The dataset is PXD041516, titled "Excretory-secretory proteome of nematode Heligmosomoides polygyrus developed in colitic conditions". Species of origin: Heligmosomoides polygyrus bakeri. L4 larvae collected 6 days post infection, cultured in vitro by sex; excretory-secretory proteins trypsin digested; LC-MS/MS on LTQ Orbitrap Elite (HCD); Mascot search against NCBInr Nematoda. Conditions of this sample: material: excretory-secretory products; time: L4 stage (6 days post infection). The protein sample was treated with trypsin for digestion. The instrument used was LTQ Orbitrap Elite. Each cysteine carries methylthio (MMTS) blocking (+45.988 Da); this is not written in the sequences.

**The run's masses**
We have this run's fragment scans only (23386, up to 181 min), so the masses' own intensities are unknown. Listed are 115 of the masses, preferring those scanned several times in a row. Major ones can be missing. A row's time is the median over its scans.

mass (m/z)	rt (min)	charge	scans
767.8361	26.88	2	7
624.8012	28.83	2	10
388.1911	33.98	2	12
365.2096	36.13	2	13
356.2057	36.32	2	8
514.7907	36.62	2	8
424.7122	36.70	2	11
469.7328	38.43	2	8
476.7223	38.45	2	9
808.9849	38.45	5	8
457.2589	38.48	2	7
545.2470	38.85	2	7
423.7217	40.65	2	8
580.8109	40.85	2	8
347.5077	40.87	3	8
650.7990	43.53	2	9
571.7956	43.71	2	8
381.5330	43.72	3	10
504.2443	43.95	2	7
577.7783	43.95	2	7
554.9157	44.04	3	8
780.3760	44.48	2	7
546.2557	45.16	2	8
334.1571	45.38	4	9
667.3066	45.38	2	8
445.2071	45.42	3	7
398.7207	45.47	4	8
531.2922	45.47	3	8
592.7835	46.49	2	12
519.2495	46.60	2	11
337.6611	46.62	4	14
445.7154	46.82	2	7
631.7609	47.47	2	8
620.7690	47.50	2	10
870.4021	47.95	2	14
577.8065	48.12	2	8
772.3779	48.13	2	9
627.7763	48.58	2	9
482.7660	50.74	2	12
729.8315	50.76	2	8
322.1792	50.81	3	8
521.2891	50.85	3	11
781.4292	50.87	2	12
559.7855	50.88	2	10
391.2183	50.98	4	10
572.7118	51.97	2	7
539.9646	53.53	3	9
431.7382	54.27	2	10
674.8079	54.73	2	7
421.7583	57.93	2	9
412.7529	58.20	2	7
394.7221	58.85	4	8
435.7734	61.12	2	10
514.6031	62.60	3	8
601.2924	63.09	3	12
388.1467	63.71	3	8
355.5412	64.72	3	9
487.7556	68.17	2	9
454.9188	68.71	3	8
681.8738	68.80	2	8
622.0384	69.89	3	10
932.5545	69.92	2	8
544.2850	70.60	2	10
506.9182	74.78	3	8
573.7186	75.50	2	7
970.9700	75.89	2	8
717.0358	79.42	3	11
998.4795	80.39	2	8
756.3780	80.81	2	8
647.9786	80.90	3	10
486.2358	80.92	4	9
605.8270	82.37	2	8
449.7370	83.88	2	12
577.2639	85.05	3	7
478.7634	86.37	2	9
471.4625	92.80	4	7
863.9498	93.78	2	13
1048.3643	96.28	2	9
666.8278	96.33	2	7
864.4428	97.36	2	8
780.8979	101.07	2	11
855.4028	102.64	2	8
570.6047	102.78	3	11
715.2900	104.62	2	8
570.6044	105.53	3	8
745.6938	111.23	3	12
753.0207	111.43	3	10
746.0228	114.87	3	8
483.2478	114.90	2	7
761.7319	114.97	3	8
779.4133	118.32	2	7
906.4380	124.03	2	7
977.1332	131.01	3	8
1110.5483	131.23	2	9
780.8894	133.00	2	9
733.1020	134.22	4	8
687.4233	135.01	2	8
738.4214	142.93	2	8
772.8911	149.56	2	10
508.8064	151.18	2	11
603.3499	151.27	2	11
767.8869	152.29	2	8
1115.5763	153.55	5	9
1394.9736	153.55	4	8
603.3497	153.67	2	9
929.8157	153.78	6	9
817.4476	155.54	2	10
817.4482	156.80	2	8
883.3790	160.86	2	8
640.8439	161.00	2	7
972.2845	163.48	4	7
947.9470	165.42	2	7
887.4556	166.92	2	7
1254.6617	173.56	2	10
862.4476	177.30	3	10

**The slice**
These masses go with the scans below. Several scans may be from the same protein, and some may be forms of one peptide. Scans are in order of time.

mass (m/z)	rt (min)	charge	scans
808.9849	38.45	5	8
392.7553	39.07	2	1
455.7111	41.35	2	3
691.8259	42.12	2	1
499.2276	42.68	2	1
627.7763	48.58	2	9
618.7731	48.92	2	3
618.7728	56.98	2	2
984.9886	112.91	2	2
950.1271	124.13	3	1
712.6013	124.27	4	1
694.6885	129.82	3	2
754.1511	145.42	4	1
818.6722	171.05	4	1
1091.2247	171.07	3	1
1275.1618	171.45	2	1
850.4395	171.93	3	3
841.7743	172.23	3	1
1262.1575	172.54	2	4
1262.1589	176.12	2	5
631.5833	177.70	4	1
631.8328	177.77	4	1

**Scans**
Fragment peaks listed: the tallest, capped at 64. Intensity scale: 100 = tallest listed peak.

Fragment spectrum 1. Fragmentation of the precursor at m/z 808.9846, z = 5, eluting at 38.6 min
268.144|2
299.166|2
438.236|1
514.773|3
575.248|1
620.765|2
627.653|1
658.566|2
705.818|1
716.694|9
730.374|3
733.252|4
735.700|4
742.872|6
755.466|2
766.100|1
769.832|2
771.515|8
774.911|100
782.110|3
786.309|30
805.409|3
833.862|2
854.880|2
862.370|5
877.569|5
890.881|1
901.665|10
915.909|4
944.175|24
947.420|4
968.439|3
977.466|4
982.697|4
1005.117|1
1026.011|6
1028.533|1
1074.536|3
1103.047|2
Putative IDs: unknown

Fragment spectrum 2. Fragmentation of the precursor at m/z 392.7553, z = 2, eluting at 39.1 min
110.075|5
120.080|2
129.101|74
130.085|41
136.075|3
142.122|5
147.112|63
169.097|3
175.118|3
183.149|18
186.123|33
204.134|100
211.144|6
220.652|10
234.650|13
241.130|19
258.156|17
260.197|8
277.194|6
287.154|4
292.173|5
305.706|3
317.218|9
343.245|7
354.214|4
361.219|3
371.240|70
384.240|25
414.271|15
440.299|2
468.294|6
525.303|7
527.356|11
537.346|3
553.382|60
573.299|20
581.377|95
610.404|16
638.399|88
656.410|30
Putative IDs:
#1 TRLPLGK (prob. 0.99)
Assignments:
204.134: y2
581.377: b5
638.399: b6
129.101: y1-H2O
371.240: b3
147.112: y1
553.382: a5
130.085: y1-NH3
186.123: y2-H2O
384.240: parent-NH3^2+
241.130: b2-NH3
183.149: LP-CO internal
258.156: b2
610.404: a6
414.271: y4
234.650: b4^2+
527.356: y5
317.218: y3
343.245: a3
468.294: b4
211.144: LP internal
354.214: b3-NH3
440.299: a4

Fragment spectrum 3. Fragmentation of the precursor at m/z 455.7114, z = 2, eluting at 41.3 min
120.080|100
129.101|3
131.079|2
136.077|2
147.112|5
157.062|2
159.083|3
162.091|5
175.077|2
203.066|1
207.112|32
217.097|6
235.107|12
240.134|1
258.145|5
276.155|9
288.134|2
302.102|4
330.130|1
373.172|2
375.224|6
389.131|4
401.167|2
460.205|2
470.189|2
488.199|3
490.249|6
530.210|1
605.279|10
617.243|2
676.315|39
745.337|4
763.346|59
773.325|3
Putative IDs:
#1 FSADDVEK (prob. 0.99)
Assignments:
120.080: imm F
763.346: y7
676.315: y6
207.112: a2
235.107: b2
605.279: y5
276.155: y2
490.249: y4
217.097: b2-H2O
375.224: y3
147.112: y1
258.145: y2-H2O
389.131: SADD internal
745.337: y7-H2O
129.101: y1-H2O
373.172: y7-H2O^2+
401.167: ADDV internal
288.134: b3-H2O
330.130: DDV internal

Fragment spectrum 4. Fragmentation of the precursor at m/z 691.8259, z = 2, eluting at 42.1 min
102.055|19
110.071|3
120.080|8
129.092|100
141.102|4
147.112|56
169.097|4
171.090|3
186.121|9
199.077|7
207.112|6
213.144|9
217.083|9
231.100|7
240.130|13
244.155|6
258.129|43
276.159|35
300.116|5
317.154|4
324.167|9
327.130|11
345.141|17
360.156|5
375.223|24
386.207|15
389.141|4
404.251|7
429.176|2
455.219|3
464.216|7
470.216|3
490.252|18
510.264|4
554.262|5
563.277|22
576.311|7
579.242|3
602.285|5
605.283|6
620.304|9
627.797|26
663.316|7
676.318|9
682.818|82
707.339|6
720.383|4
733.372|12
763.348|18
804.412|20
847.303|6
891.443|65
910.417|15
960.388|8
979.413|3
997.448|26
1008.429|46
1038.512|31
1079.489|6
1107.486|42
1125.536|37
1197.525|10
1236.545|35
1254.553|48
Relative to scan 3, the neutral mass is about 472.23 Da heavier. The peaks in common include scan 3's y1, y2, y3, y4, y5, y6 and y7. Moved by the same mass: scan 3's b2 to 707.339 (b7 here).
Putative IDs:
#1 KGAESFSADDVEK (prob. 0.99)
Assignments:
682.818: parent-H2O^2+
147.112: y1
1254.553: y12
1008.429: b10
1107.486: b11
1236.545: b12
276.159: y2
997.448: y9
375.223: y3
102.055: imm E
490.252: y4
763.348: y7
345.141: GAES internal
386.207: b4
910.417: y8
240.130: b3-NH3
1197.525: y11
217.083: ES internal
620.304: b6
676.318: y6
186.121: b2
120.080: imm F
707.339: b7
605.283: y5
602.285: b6-H2O
169.097: b2-NH3
455.219: b5-H2O

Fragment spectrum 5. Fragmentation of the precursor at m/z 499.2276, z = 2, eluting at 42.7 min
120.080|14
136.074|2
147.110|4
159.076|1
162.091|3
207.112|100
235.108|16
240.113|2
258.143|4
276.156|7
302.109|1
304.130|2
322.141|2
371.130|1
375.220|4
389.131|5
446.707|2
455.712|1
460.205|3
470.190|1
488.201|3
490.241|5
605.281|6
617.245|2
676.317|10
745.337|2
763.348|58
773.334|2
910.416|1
Relative to scan 3, this peptide measures about 87.03 Da heavier. The peaks in common include that scan's y1, y2, y3, y5, y6 and y7. Moved by the same mass: scan 3's b2 to 322.141 (b3 here).
Putative IDs:
#1 SFSADDVEK (prob. 0.99)
Assignments:
207.112: a2
763.348: y7
235.108: b2
120.080: imm F
676.317: y6
276.156: y2
605.281: y5
389.131: SADD internal
375.220: y3
147.110: y1
258.143: y2-H2O
745.337: y7-H2O
446.707: y8-H2O^2+
322.141: b3
304.130: b3-H2O
159.076: SA internal
455.712: y8^2+
910.416: y8

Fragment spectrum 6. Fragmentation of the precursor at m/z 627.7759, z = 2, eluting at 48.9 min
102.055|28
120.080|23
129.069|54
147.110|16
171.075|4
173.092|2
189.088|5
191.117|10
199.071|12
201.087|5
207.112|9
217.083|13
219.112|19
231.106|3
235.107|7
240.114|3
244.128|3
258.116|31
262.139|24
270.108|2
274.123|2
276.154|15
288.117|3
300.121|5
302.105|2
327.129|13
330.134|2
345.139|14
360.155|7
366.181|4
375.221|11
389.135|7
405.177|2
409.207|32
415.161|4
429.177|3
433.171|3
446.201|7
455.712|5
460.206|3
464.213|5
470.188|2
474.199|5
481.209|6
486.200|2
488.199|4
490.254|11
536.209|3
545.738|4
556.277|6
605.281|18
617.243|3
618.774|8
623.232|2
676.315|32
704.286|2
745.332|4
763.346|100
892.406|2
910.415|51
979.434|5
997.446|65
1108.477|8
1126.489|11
Against scan 4, this peptide measures about 128.10 Da lighter. Recurring here: that scan's y2, y3, y4, y5, y6, y7, y8 and y9.
Putative IDs:
#1 GAESFSADDVEK (prob. 0.99)
Assignments:
763.346: y7
997.446: y9
910.415: y8
676.315: y6
102.055: imm E
120.080: imm F
605.281: y5
147.110: y1
276.154: y2
345.139: b4
217.083: ES internal
327.129: b4-H2O
199.071: ES-H2O internal
375.221: y3
490.254: y4
1126.489: y10
207.112: SF-CO internal
618.774: parent-H2O^2+
1108.477: y10-H2O
235.107: SF internal
979.434: y9-H2O
455.712: y8^2+
201.087: AE internal
474.199: b5-H2O
189.088: ES-CO internal
745.332: y7-H2O
288.117: AES internal
892.406: y8-H2O
270.108: AES-H2O internal
173.092: AE-CO internal

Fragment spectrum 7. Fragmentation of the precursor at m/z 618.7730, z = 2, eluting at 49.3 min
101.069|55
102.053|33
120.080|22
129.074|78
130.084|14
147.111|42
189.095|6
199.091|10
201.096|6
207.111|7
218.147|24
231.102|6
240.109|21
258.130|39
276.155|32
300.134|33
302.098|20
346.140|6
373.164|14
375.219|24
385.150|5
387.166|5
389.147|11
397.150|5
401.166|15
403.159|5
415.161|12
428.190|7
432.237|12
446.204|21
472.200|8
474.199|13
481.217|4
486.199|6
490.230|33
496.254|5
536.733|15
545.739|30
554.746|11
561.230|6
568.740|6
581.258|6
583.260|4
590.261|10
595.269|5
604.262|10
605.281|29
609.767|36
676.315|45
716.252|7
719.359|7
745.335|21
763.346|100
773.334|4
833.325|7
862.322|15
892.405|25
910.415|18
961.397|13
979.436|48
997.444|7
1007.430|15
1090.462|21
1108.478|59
Against scan 6, the neutral mass is about 18.01 Da lighter. The peaks in common include that scan's y1, y2, y3, y5, y6, y7 and y8. Shifted by that mass: scan 6's y9 to 979.436, y10 to 1108.478.
Putative IDs:
#1 GAES(-h2o)FSADDVEK (prob. 0.65)
#2 GAE(-h2o)SFSADDVEK (prob. 0.15)
#3 GAESFS(-h2o)ADDVEK (prob. 0.05)
Assignments, taking the likeliest candidate:
763.346: y7
1108.478: y10
101.069: a2
979.436: y9
676.315: y6
147.111: y1
609.767: parent-H2O^2+
276.155: y2
545.739: y10-H2O^2+
605.281: y5
892.405: y8-H2O
375.219: y3
120.080: imm F
1090.462: y10-H2O
446.204: a5
745.335: y7-H2O
302.098: ADD internal
910.415: y8
401.166: ADDV internal
862.322: b9
474.199: b5
961.397: b10
554.746: y10^2+
590.261: y11^2+
581.258: y11-H2O^2+
561.230: b6
346.140: ES(-h2o)F internal
481.217: y9-H2O^2+

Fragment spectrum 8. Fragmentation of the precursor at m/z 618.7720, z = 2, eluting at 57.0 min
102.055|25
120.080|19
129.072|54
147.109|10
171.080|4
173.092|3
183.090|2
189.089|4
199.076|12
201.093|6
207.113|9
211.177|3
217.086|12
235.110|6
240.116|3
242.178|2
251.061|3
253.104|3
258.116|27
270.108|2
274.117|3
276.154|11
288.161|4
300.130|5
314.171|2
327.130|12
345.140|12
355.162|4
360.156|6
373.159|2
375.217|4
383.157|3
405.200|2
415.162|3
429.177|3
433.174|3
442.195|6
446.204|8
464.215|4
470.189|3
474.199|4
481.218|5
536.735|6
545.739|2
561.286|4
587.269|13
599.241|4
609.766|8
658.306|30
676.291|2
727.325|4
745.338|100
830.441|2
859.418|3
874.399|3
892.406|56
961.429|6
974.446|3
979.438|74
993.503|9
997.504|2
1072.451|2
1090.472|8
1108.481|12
Compared with scan 6, the neutral mass is about 18.01 Da lighter. Recurring here: that scan's b4 and y2. Moved by the same mass: scan 6's y5 to 587.269, y6 to 658.306, y7 to 745.338, y8 to 892.406, y9 to 979.438.
Putative IDs:
#1 GAESFSADD(-h2o)VEK (prob. 0.50)
#2 GAESFSAD(-h2o)DVEK (prob. 0.35)
Assignments, taking the likeliest candidate:
745.338: y7
979.438: y9
892.406: y8
658.306: y6
102.055: imm E
120.080: imm F
587.269: y5
1108.481: y10
345.140: b4
327.130: b4-H2O
276.154: y2
207.113: SF-CO internal
1090.472: y10-H2O
609.766: parent-H2O^2+
235.110: SF internal
961.429: y9-H2O
481.218: y9-H2O^2+
474.199: b5-H2O
727.325: y7-H2O
874.399: y8-H2O
383.157: ADD(-h2o)V internal
545.739: y10-H2O^2+

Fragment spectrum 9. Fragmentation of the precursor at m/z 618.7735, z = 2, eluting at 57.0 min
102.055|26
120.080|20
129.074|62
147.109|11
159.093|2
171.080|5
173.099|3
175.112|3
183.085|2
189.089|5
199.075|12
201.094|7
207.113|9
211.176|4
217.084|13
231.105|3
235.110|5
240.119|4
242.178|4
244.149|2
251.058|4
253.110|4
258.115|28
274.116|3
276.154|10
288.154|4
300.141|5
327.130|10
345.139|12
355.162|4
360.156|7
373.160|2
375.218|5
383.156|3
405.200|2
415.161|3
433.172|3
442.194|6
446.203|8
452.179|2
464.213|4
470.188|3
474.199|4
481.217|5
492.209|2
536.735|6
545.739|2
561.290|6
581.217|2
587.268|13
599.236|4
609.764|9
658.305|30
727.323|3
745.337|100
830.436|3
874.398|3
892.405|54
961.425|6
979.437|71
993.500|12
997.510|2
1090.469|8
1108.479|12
Relative to scan 6, this peptide measures about 18.00 Da lighter. The peaks in common include scan 6's b4 and y2. Shifted by that mass: that scan's y5 to 587.268, y6 to 658.305, y7 to 745.337, y8 to 892.405, y9 to 979.437.
Putative IDs:
#1 GAESFSADD(-h2o)VEK (prob. 0.50)
#2 GAESFSAD(-h2o)DVEK (prob. 0.35)
Assignments, taking the likeliest candidate:
745.337: y7
979.437: y9
892.405: y8
658.305: y6
102.055: imm E
120.080: imm F
587.268: y5
217.084: ES internal
345.139: b4
1108.479: y10
327.130: b4-H2O
276.154: y2
609.764: parent-H2O^2+
207.113: SF-CO internal
1090.469: y10-H2O
961.425: y9-H2O
235.110: SF internal
189.089: ES-CO internal
481.217: y9-H2O^2+
474.199: b5-H2O
464.213: a5
727.323: y7-H2O
383.156: ADD(-h2o)V internal
874.398: y8-H2O
545.739: y10-H2O^2+
492.209: b5

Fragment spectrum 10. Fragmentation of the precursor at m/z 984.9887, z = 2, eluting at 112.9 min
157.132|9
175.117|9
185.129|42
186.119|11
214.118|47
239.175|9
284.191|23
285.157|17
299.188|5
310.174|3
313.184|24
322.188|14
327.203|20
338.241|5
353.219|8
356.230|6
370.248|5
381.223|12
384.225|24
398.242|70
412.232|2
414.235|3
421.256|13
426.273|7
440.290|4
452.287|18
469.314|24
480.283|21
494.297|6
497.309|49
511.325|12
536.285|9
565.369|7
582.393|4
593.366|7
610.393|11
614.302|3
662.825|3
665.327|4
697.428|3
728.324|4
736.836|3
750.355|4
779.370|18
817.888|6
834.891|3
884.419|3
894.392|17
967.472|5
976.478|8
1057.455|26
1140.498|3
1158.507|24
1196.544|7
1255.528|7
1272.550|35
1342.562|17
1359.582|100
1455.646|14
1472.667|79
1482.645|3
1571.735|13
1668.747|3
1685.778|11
Putative IDs:
#1 LAVNVLSNTYDNEDVFR (prob. 0.99)
Assignments:
1359.582: y11
1472.667: y12
398.242: b4
497.309: b5
214.118: VN internal
185.129: b2
1272.550: y10
1057.455: y8
1158.507: y9
469.314: a5
384.225: AVNV internal
480.283: b5-NH3
327.203: NVL internal
779.370: y6
894.392: y7
1342.562: y11-NH3
285.157: AVN internal
322.188: y2
1455.646: y12-NH3
421.256: y3
1571.735: y13
1685.778: y14
610.393: b6
175.117: y1
157.132: a2
536.285: y4
976.478: parent-NH3^2+
593.366: b6-NH3
1255.528: y10-NH3
426.273: VNVL internal
370.248: a4
665.327: y5
728.324: y12-NH3^2+
884.419: y15-NH3^2+
697.428: b7
736.836: y12^2+
1140.498: y9-H2O
414.235: NVLS internal
1668.747: y14-NH3

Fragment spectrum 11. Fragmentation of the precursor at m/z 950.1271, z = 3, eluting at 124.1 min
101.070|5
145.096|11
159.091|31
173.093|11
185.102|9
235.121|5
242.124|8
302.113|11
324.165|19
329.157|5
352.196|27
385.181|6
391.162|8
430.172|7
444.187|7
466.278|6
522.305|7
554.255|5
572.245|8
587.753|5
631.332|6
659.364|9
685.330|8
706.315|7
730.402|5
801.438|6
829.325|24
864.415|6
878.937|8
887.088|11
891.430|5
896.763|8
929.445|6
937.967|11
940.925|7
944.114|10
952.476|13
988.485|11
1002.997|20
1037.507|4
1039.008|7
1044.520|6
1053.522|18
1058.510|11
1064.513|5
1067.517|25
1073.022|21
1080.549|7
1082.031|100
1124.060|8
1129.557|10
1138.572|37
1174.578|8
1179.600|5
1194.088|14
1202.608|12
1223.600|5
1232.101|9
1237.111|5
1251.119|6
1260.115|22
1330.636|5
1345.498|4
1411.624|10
Putative IDs:
#1 AAWDQLGTTFNDEAQQQLAKHGLPHA at M+1 (prob. 0.90)
Assignments:
1082.031: y20^2+
1138.572: y21^2+
159.091: imm W
1260.115: y23^2+
1073.022: y20-H2O^2+
1002.997: y18^2+
324.165: y3
1053.522: y19^2+
1194.088: y22-NH3^2+
952.476: y17^2+
1202.608: y22^2+
302.113: WD internal
944.114: parent-NH3^3+
685.330: b6
572.245: b5
878.937: y16^2+
430.172: WDQ internal
444.187: b4
631.332: y6
385.181: QQQ internal
1044.520: y19-H2O^2+
1251.119: y23-H2O^2+
235.121: PH internal
329.157: b3
101.070: imm Q

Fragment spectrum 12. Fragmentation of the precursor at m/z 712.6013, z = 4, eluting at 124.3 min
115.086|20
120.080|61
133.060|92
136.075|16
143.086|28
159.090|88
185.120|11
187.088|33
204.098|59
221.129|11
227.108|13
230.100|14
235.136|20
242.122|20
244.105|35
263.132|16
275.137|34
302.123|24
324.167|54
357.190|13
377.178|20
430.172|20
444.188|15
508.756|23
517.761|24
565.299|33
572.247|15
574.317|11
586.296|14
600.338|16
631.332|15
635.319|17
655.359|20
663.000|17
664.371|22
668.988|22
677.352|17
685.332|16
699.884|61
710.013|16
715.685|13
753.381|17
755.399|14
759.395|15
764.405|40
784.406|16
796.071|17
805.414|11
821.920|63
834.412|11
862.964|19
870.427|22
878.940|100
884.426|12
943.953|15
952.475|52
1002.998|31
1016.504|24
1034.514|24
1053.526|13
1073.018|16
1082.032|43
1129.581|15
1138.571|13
Putative IDs:
#1 AAWDQLGTTFNDEAQQQLAKHGLPHA (prob. 0.99)
Assignments:
878.940: y16^2+
159.090: imm W
821.920: y15^2+
120.080: imm F
699.884: y13^2+
324.167: y3
952.475: y17^2+
1082.032: y20^2+
764.405: y14^2+
1002.998: y18^2+
664.371: y12^2+
870.427: y16-NH3^2+
430.172: WDQ internal
115.086: a2
635.319: y17^3+
600.338: y11^2+
1073.018: y20-H2O^2+
685.332: b6
631.332: y6
943.953: y17-NH3^2+
572.247: b5
444.188: b4
755.399: y14-H2O^2+
586.296: y16^3+
1138.571: y21^2+
1053.526: y19^2+

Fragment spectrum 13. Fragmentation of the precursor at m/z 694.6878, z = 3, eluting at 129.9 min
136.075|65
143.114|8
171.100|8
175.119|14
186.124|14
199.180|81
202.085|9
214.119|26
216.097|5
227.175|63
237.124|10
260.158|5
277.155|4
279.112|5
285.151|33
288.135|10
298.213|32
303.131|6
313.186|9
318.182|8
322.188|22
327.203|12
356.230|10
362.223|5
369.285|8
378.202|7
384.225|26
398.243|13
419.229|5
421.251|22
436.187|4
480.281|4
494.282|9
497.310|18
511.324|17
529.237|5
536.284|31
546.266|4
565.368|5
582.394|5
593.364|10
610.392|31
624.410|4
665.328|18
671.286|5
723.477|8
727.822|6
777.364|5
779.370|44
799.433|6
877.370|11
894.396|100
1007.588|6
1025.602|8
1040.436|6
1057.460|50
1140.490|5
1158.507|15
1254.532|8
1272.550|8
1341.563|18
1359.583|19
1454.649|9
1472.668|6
Against scan 10, this peptide measures about 113.08 Da heavier. The peaks in common include scan 10's y5, y6, y7, y8, y9, y10, y11 and y12. Moved by the same mass: scan 10's b2 to 298.213 (b3 here), b4 to 511.324 (b5 here), b5 to 610.392 (b6 here), b6 to 723.477 (b7 here).
Putative IDs:
#1 LLAVNVLSNTYDNEDVFR (prob. 0.99)
Assignments:
894.396: y7
199.180: a2
136.075: imm Y
227.175: b2
1057.460: y8
779.370: y6
298.213: b3
536.284: y4
610.392: b6
214.119: VN internal
384.225: AVNV internal
322.188: y2
1359.583: y11
665.328: y5
1341.563: y11-H2O
511.324: b5
1158.507: y9
175.119: y1
186.124: VN-CO internal
398.243: LAVN internal
327.203: NVL internal
877.370: y7-NH3
593.364: b6-NH3
313.186: VNV internal
1454.649: y12-H2O
1272.550: y10
1025.602: b10
1254.532: y10-H2O
723.477: b7
1007.588: b10-H2O
303.131: SNT internal
1472.668: y12
1040.436: y8-NH3
671.286: y11-H2O^2+
529.237: y8^2+
777.364: y13-H2O^2+
216.097: NT internal
582.394: a6
1140.490: y9-H2O

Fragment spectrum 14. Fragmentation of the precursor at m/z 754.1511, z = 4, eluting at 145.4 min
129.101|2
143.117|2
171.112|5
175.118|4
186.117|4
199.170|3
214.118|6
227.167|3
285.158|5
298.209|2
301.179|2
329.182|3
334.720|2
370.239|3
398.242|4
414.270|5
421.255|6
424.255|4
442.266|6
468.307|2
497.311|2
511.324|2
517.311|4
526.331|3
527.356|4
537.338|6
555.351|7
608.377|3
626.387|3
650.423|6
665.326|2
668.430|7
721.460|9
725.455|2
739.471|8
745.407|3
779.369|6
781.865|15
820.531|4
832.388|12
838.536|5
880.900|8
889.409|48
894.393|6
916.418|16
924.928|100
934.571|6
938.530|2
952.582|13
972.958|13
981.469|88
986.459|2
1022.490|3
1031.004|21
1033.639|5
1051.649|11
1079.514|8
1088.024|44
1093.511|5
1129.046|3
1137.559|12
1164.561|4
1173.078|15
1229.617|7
Putative IDs:
#1 LGTGLLLAVNVLSNTYDNEDVFRAYVR at M+1 (prob. 0.90)
Assignments:
924.928: y15^2+
981.469: y16^2+
1088.024: y18^2+
1031.004: y17^2+
916.418: y15-NH3^2+
1173.078: y20^2+
952.582: b10
972.958: y16-NH3^2+
1137.559: y19^2+
1051.649: b11
721.460: b8-H2O
739.471: b8
1079.514: y18-NH3^2+
1229.617: y21^2+
555.351: b6
668.430: b7
214.118: VN internal
934.571: b10-H2O
537.338: b6-H2O
650.423: b7-H2O
442.266: b5
171.112: b2
285.158: AVN internal
414.270: a5
1033.639: b11-H2O
838.536: b9
175.118: y1
820.531: b9-H2O
1164.561: y20-NH3^2+
527.356: a6
398.242: LAVN internal
424.255: b5-H2O
329.182: b4
1129.046: y19-NH3^2+
1022.490: y17-NH3^2+
143.117: a2

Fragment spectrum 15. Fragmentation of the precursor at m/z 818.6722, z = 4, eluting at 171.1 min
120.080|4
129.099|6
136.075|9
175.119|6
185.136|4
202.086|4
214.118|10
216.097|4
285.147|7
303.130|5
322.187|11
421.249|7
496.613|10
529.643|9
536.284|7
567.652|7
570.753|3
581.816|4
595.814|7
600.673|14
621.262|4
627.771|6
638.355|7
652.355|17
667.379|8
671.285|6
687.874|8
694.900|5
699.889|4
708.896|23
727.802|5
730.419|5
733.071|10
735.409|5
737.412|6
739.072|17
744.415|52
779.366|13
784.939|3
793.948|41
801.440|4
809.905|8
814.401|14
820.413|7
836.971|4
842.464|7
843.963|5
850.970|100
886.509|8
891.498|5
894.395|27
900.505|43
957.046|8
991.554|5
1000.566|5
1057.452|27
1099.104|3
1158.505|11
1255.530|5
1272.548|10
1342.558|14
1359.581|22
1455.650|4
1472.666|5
Relative to scan 13, this peptide measures about 1189.62 Da heavier. The peaks in common include that scan's y4, y6, y7, y8, y9, y10, y11 and y12.
Putative IDs:
#1 SDRFDKLGTGLLLAVNVLSNTYDNEDVFR (prob. 0.99)
Assignments:
850.970: b16^2+
744.415: b14^2+
900.505: b17^2+
793.948: b15^2+
894.395: y7
1057.452: y8
708.896: b13^2+
1359.581: y11
739.072: b21^3+
652.355: b12^2+
600.673: b17^3+
1342.558: y11-NH3
779.366: y6
1158.505: y9
322.187: y2
1272.548: y10
496.613: b14^3+
214.118: VN internal
136.075: imm Y
529.643: b15^3+
957.046: b18^2+
667.379: b19^3+
421.249: y3
842.464: b16-NH3^2+
536.284: y4
595.814: b11^2+
567.652: b16^3+
671.285: y11-H2O^2+
175.119: y1
627.771: y10-H2O^2+
735.409: b14-H2O^2+
1472.666: y12
1255.530: y10-NH3
303.130: SNT internal
1000.566: b19^2+
991.554: b19-H2O^2+
891.498: b17-H2O^2+
120.080: imm F
1455.650: y12-NH3
621.262: b5
216.097: NT internal
699.889: b13-H2O^2+
784.939: b15-H2O^2+
570.753: y9-H2O^2+
1099.104: b21-H2O^2+

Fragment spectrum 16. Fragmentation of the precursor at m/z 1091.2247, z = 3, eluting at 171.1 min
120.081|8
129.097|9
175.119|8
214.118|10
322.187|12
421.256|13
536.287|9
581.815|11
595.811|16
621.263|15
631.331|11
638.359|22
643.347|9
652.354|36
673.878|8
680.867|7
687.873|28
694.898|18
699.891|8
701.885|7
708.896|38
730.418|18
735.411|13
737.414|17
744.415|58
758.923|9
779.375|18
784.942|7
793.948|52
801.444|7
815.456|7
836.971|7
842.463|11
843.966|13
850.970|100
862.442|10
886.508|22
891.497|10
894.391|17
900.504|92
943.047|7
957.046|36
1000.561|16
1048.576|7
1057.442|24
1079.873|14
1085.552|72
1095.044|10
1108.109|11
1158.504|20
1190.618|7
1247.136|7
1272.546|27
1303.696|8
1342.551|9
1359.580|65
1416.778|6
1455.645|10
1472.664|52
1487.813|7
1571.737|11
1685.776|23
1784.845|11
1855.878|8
The same neutral mass as scan 15, at another charge and at about the same time. Recurring here: that scan's y3, y4, y6, y7, y9, y10, y11 and y12.
Putative IDs:
#1 SDRFDKLGTGLLLAVNVLSNTYDNEDVFR (prob. 0.99)
Assignments:
850.970: b16^2+
900.504: b17^2+
1085.552: parent-NH3^3+
1359.580: y11
744.415: b14^2+
1472.664: y12
793.948: b15^2+
708.896: b13^2+
652.354: b12^2+
957.046: b18^2+
1272.546: y10
1685.776: y14
1158.504: y9
779.375: y6
894.391: y7
595.811: b11^2+
1000.561: b19^2+
621.263: b5
735.411: b14-H2O^2+
421.256: y3
322.187: y2
1108.109: b21^2+
1784.845: y15
842.463: b16-NH3^2+
1571.737: y13
891.497: b17-H2O^2+
862.442: b7
214.118: VN internal
1455.645: y12-NH3
1342.551: y11-NH3
643.347: b12-H2O^2+
536.287: y4
699.891: b13-H2O^2+
1855.878: y16
175.119: y1
1303.696: b12
120.081: imm F
784.942: b15-H2O^2+
1190.618: b11
1048.576: b20-H2O^2+
1487.813: b14
1416.778: b13

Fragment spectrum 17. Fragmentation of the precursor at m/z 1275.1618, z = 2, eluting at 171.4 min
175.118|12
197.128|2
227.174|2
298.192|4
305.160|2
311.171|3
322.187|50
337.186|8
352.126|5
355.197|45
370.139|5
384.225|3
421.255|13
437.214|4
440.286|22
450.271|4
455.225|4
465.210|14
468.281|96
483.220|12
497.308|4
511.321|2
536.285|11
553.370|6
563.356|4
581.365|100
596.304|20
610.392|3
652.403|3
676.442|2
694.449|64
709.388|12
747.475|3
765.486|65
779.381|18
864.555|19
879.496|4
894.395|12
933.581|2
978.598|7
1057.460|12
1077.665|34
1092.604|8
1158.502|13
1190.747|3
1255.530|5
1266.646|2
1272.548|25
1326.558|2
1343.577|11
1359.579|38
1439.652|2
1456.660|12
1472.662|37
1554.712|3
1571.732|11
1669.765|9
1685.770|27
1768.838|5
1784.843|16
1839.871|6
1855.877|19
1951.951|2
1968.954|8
Compared with scan 13, this peptide measures about 467.27 Da heavier. Recurring here: scan 13's y2, y4, y7, y8, y9, y10, y11 and y12. Shifted by that mass: scan 13's b2 to 694.449 (b7 here), b3 to 765.486 (b8 here), b5 to 978.598 (b10 here), b6 to 1077.665 (b11 here), b7 to 1190.747 (b12 here).
Putative IDs:
#1 (+26)-LGTGLLLAVNVLSNTYDNEDVFR (prob. 0.90)
Assignments:
581.365: b6
468.281: b5
765.486: b8
694.449: b7
322.187: y2
355.197: b4
1359.579: y11
1472.662: y12
1077.665: b11
1685.770: y14
1272.548: y10
440.286: a5
864.555: b9
1855.877: y16
1784.843: y15
421.255: y3
1158.502: y9
1057.460: y8
175.118: y1
894.395: y7
536.285: y4
1571.732: y13
1968.954: y17
337.186: b4-H2O
978.598: b10
553.370: a6
1255.530: y10-NH3
563.356: b6-H2O
450.271: b5-H2O
1554.712: y13-NH3
747.475: b8-H2O
384.225: AVNV internal
1190.747: b12
1951.951: y17-NH3
676.442: b7-H2O
305.160: y2-NH3
1266.646: parent-NH3^2+
197.128: b2
227.174: LL internal

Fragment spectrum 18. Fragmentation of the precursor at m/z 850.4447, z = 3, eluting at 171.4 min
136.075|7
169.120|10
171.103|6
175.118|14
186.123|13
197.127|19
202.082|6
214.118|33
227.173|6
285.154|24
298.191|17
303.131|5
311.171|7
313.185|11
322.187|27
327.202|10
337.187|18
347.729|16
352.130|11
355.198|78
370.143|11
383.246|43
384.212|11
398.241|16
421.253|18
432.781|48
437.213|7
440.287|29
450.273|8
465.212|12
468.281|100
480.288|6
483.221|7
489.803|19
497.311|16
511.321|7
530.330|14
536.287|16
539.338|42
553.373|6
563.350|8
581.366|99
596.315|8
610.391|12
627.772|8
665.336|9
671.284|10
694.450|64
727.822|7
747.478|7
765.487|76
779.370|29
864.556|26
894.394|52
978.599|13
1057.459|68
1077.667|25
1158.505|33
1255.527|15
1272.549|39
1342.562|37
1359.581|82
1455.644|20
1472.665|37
The same neutral mass as scan 17, at another charge and at about the same time. The peaks in common include scan 17's y3, y4, y7, y8, y9, y10, y11 and y12.
Putative IDs:
#1 (+26)-LGTGLLLAVNVLSNTYDNEDVFR (prob. 0.55)
Assignments:
468.281: b5
581.366: b6
1359.581: y11
355.198: b4
765.487: b8
1057.459: y8
694.450: b7
894.394: y7
1272.549: y10
1472.665: y12
1342.562: y11-NH3
1158.505: y9
214.118: VN internal
440.287: a5
779.370: y6
322.187: y2
864.556: b9
1077.667: b11
285.154: AVN internal
1455.644: y12-NH3
197.127: b2
337.187: b4-H2O
421.253: y3
536.287: y4
398.241: LAVN internal
1255.527: y10-NH3
175.118: y1
186.123: VN-CO internal
978.599: b10
313.185: VNV internal
327.202: a4
671.284: y11-H2O^2+
450.273: b5-H2O
563.350: b6-H2O
627.772: y10-H2O^2+
747.478: b8-H2O
136.075: imm Y
202.082: SN internal
553.373: a6
303.131: SNT internal

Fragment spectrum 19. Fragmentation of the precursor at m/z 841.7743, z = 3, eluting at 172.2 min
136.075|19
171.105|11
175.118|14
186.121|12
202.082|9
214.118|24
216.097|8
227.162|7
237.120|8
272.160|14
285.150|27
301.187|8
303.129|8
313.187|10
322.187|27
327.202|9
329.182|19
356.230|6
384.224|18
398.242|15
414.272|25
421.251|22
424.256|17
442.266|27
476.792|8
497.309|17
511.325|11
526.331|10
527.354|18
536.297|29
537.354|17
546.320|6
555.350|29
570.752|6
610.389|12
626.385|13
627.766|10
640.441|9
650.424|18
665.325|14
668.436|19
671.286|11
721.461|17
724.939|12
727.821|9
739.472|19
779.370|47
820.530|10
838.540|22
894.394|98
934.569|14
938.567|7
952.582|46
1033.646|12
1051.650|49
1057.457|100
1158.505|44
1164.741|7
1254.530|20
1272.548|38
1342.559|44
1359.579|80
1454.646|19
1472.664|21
Compared with scan 17, this peptide measures about 26.01 Da lighter. Shared peaks include that scan's y2, y3, y7, y8, y9, y10, y11 and y12. Moved by the same mass: scan 17's b4 to 329.182, b5 to 442.266, b6 to 555.350, b7 to 668.436, b8 to 739.472.
Putative IDs:
#1 LGTGLLLAVNVLSNTYDNEDVFR (prob. 0.99)
Assignments:
1057.457: y8
894.394: y7
1359.579: y11
1051.650: b11
779.370: y6
952.582: b10
1342.559: y11-NH3
1158.505: y9
1272.548: y10
555.350: b6
442.266: b5
322.187: y2
414.272: a5
214.118: VN internal
421.251: y3
838.540: b9
1472.664: y12
1254.530: y10-H2O
739.472: b8
668.436: b7
329.182: b4
1454.646: y12-H2O
136.075: imm Y
527.354: a6
650.424: b7-H2O
384.224: AVNV internal
424.256: b5-H2O
721.461: b8-H2O
398.242: LAVN internal
175.118: y1
272.160: b3
934.569: b10-H2O
665.325: y5
1033.646: b11-H2O
671.286: y11-H2O^2+
313.187: VNV internal
627.766: y10-H2O^2+
820.530: b9-H2O
640.441: a7
202.082: SN internal
327.202: NVL internal
303.129: SNT internal
301.187: a4
216.097: NT internal
1164.741: b12
570.752: y9-H2O^2+

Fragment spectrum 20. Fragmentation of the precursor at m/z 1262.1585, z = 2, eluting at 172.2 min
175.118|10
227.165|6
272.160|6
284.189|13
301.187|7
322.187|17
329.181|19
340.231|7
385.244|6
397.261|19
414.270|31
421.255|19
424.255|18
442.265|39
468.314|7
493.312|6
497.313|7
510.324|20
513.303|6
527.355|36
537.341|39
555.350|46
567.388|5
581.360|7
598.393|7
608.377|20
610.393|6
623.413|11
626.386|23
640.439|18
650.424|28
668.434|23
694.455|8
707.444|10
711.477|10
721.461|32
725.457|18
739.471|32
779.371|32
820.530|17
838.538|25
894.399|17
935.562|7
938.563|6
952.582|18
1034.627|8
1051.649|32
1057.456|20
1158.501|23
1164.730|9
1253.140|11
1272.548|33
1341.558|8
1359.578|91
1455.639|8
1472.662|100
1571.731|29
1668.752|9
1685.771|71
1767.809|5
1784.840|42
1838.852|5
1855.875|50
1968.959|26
The same neutral mass as scan 19, in a different charge state and at about the same time. Recurring here: that scan's y3, y6, y7, y8, y9, y10, y11 and y12.
Putative IDs:
#1 LGTGLLLAVNVLSNTYDNEDVFR (prob. 0.99)
Assignments:
1472.662: y12
1359.578: y11
1685.771: y14
1855.875: y16
555.350: b6
1784.840: y15
442.265: b5
537.341: b6-H2O
527.355: a6
1272.548: y10
739.471: b8
1051.649: b11
721.461: b8-H2O
779.371: y6
414.270: a5
1571.731: y13
650.424: b7-H2O
1968.959: y17
838.538: b9
668.434: b7
1158.501: y9
1057.456: y8
329.181: b4
421.255: y3
640.439: a7
424.255: b5-H2O
952.582: b10
322.187: y2
820.530: b9-H2O
894.399: y7
1253.140: parent-H2O^2+
175.118: y1
711.477: a8
1668.752: y14-NH3
1164.730: b12
1455.639: y12-NH3
1341.558: y11-H2O
1034.627: b11-NH3
935.562: b10-NH3
301.187: a4
385.244: TGLL internal
272.160: b3
1838.852: y16-NH3
1767.809: y15-NH3

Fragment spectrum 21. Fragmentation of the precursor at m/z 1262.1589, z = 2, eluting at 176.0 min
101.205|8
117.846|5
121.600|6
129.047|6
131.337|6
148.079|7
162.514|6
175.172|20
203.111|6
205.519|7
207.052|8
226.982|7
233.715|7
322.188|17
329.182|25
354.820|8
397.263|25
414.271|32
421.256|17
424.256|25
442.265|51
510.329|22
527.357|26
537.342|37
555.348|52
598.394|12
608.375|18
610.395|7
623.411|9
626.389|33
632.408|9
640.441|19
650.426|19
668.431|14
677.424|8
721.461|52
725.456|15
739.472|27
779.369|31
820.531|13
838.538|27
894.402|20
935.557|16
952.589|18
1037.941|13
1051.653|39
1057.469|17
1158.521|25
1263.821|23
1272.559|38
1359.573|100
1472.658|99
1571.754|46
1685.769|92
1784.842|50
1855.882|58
Same precursor as scan 20, but 4 min later. The peaks in common include that scan's y9, y10, y11, y12, y13, y14, y15 and y16.
Putative IDs:
#1 LGTGLLLAVNVLSNTYDNEDVFR (prob. 0.99)
Assignments:
1359.573: y11
1472.658: y12
1685.769: y14
1855.882: y16
721.461: b8-H2O
555.348: b6
442.265: b5
1784.842: y15
1571.754: y13
1051.653: b11
1272.559: y10
537.342: b6-H2O
414.271: a5
779.369: y6
838.538: b9
739.472: b8
527.357: a6
1158.521: y9
424.256: b5-H2O
329.182: b4
894.402: y7
650.426: b7-H2O
640.441: a7
952.589: b10
1057.469: y8
421.256: y3
322.188: y2
935.557: b10-NH3
668.431: b7
820.531: b9-H2O

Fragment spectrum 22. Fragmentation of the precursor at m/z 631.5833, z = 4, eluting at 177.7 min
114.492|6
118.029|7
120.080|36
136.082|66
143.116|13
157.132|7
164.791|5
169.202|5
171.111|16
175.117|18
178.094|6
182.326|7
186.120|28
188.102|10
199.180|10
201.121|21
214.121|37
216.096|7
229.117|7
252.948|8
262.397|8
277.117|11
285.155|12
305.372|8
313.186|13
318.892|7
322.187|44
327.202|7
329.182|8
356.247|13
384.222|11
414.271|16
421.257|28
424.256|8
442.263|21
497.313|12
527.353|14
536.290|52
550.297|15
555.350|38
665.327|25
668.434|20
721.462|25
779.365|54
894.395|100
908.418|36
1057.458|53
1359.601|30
The same neutral mass as scan 21, at another charge, but 2 min later. Recurring here: scan 21's b5, b6, b7, y2, y3, y6, y7 and y8.
Putative IDs:
#1 LGTGLLLAVNVLSNTYDNEDVFR (prob. 0.99)
Assignments:
894.395: y7
779.365: y6
1057.458: y8
536.290: y4
322.187: y2
555.350: b6
214.121: VN internal
120.080: imm F
421.257: y3
721.462: b8-H2O
665.327: y5
442.263: b5
668.434: b7
175.117: y1
171.111: b2
414.271: a5
527.353: a6
143.116: a2
313.186: VNV internal
285.155: AVN internal
384.222: AVNV internal
188.102: NT-CO internal
424.256: b5-H2O
329.182: b4
327.202: NVL internal
216.096: NT internal

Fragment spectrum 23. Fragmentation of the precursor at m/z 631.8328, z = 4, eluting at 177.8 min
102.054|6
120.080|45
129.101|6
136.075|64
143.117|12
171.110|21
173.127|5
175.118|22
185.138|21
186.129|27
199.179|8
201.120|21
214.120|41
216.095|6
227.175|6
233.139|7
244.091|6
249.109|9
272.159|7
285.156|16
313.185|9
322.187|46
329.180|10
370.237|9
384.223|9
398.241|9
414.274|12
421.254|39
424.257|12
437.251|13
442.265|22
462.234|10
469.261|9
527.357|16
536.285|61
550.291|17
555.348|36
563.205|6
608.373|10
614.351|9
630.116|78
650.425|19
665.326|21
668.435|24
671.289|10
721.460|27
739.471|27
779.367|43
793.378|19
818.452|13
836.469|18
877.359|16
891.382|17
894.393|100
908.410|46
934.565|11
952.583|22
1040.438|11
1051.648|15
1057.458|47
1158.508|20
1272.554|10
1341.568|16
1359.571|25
Putative IDs:
#1 LGTGLLLAVNVLSNTYDNEDVFR at M+1 (prob. 0.99)
Assignments:
894.393: y7
136.075: imm Y
536.285: y4
1057.458: y8
322.187: y2
120.080: imm F
779.367: y6
214.120: VN internal
421.254: y3
555.348: b6
721.460: b8-H2O
739.471: b8
1359.571: y11
668.435: b7
952.583: b10
175.118: y1
442.265: b5
171.110: b2
665.326: y5
1158.508: y9
650.425: b7-H2O
1341.568: y11-H2O
877.359: y7-NH3
527.357: a6
285.156: AVN internal
1051.648: b11
143.117: a2
424.257: b5-H2O
934.565: b10-H2O
1040.438: y8-NH3
329.180: b4
671.289: y11-H2O^2+
1272.554: y10
384.223: AVNV internal
313.185: VNV internal
398.241: LAVN internal
199.179: LL-CO internal
272.159: b3
244.091: NE internal
102.054: imm E
227.175: LL internal

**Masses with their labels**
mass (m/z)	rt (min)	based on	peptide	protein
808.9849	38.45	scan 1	unknown	-
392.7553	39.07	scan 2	TRLPLGK	GLOBIN domain-containing protein (A0A183F3E5)
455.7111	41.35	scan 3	FSADDVEK	GLOBIN domain-containing protein (A0A183F3E5)
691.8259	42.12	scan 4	KGAESFSADDVEK	GLOBIN domain-containing protein (A0A183F3E5)
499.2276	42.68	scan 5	SFSADDVEK	GLOBIN domain-containing protein (A0A183F3E5)
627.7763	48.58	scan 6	GAESFSADDVEK	GLOBIN domain-containing protein (A0A183F3E5)
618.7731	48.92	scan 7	GAES(-h2o)FSADDVEK (site uncertain)	GLOBIN domain-containing protein (A0A183F3E5)
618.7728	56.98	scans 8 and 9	GAESFSADD(-h2o)VEK (site uncertain)	GLOBIN domain-containing protein (A0A183F3E5)
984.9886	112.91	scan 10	LAVNVLSNTYDNEDVFR	GLOBIN domain-containing protein (A0A183F3E5)
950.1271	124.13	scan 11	AAWDQLGTTFNDEAQQQLAKHGLPHA at M+1	GLOBIN domain-containing protein (A0A183F3E5)
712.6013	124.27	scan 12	AAWDQLGTTFNDEAQQQLAKHGLPHA	GLOBIN domain-containing protein (A0A183F3E5)
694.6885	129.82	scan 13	LLAVNVLSNTYDNEDVFR	GLOBIN domain-containing protein (A0A183F3E5)
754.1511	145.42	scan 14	LGTGLLLAVNVLSNTYDNEDVFRAYVR at M+1	GLOBIN domain-containing protein (A0A183F3E5)
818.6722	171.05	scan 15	SDRFDKLGTGLLLAVNVLSNTYDNEDVFR	GLOBIN domain-containing protein (A0A183F3E5)
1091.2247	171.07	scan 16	SDRFDKLGTGLLLAVNVLSNTYDNEDVFR	GLOBIN domain-containing protein (A0A183F3E5)
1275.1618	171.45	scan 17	(+26)-LGTGLLLAVNVLSNTYDNEDVFR	GLOBIN domain-containing protein (A0A183F3E5)
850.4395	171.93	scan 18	(+26)-LGTGLLLAVNVLSNTYDNEDVFR (uncertain)	GLOBIN domain-containing protein (A0A183F3E5), if the peptide is right
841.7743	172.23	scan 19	LGTGLLLAVNVLSNTYDNEDVFR	GLOBIN domain-containing protein (A0A183F3E5)
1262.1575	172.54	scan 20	LGTGLLLAVNVLSNTYDNEDVFR	GLOBIN domain-containing protein (A0A183F3E5)
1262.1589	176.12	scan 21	LGTGLLLAVNVLSNTYDNEDVFR	GLOBIN domain-containing protein (A0A183F3E5)
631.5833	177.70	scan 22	LGTGLLLAVNVLSNTYDNEDVFR	GLOBIN domain-containing protein (A0A183F3E5)
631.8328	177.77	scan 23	LGTGLLLAVNVLSNTYDNEDVFR at M+1	GLOBIN domain-containing protein (A0A183F3E5)

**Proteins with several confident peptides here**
- Scans 2, 3, 4, 5, 6, 7, 8, 9, 10, 11, 12, 13, 14, 15, 16, 17, 19, 20, 21, 22 and 23: 11 peptides of GLOBIN domain-containing protein (A0A183F3E5). These scans cover residues 2-8, 35-80 and 120-145 of its 145 residues. Scan 18 may belong here too.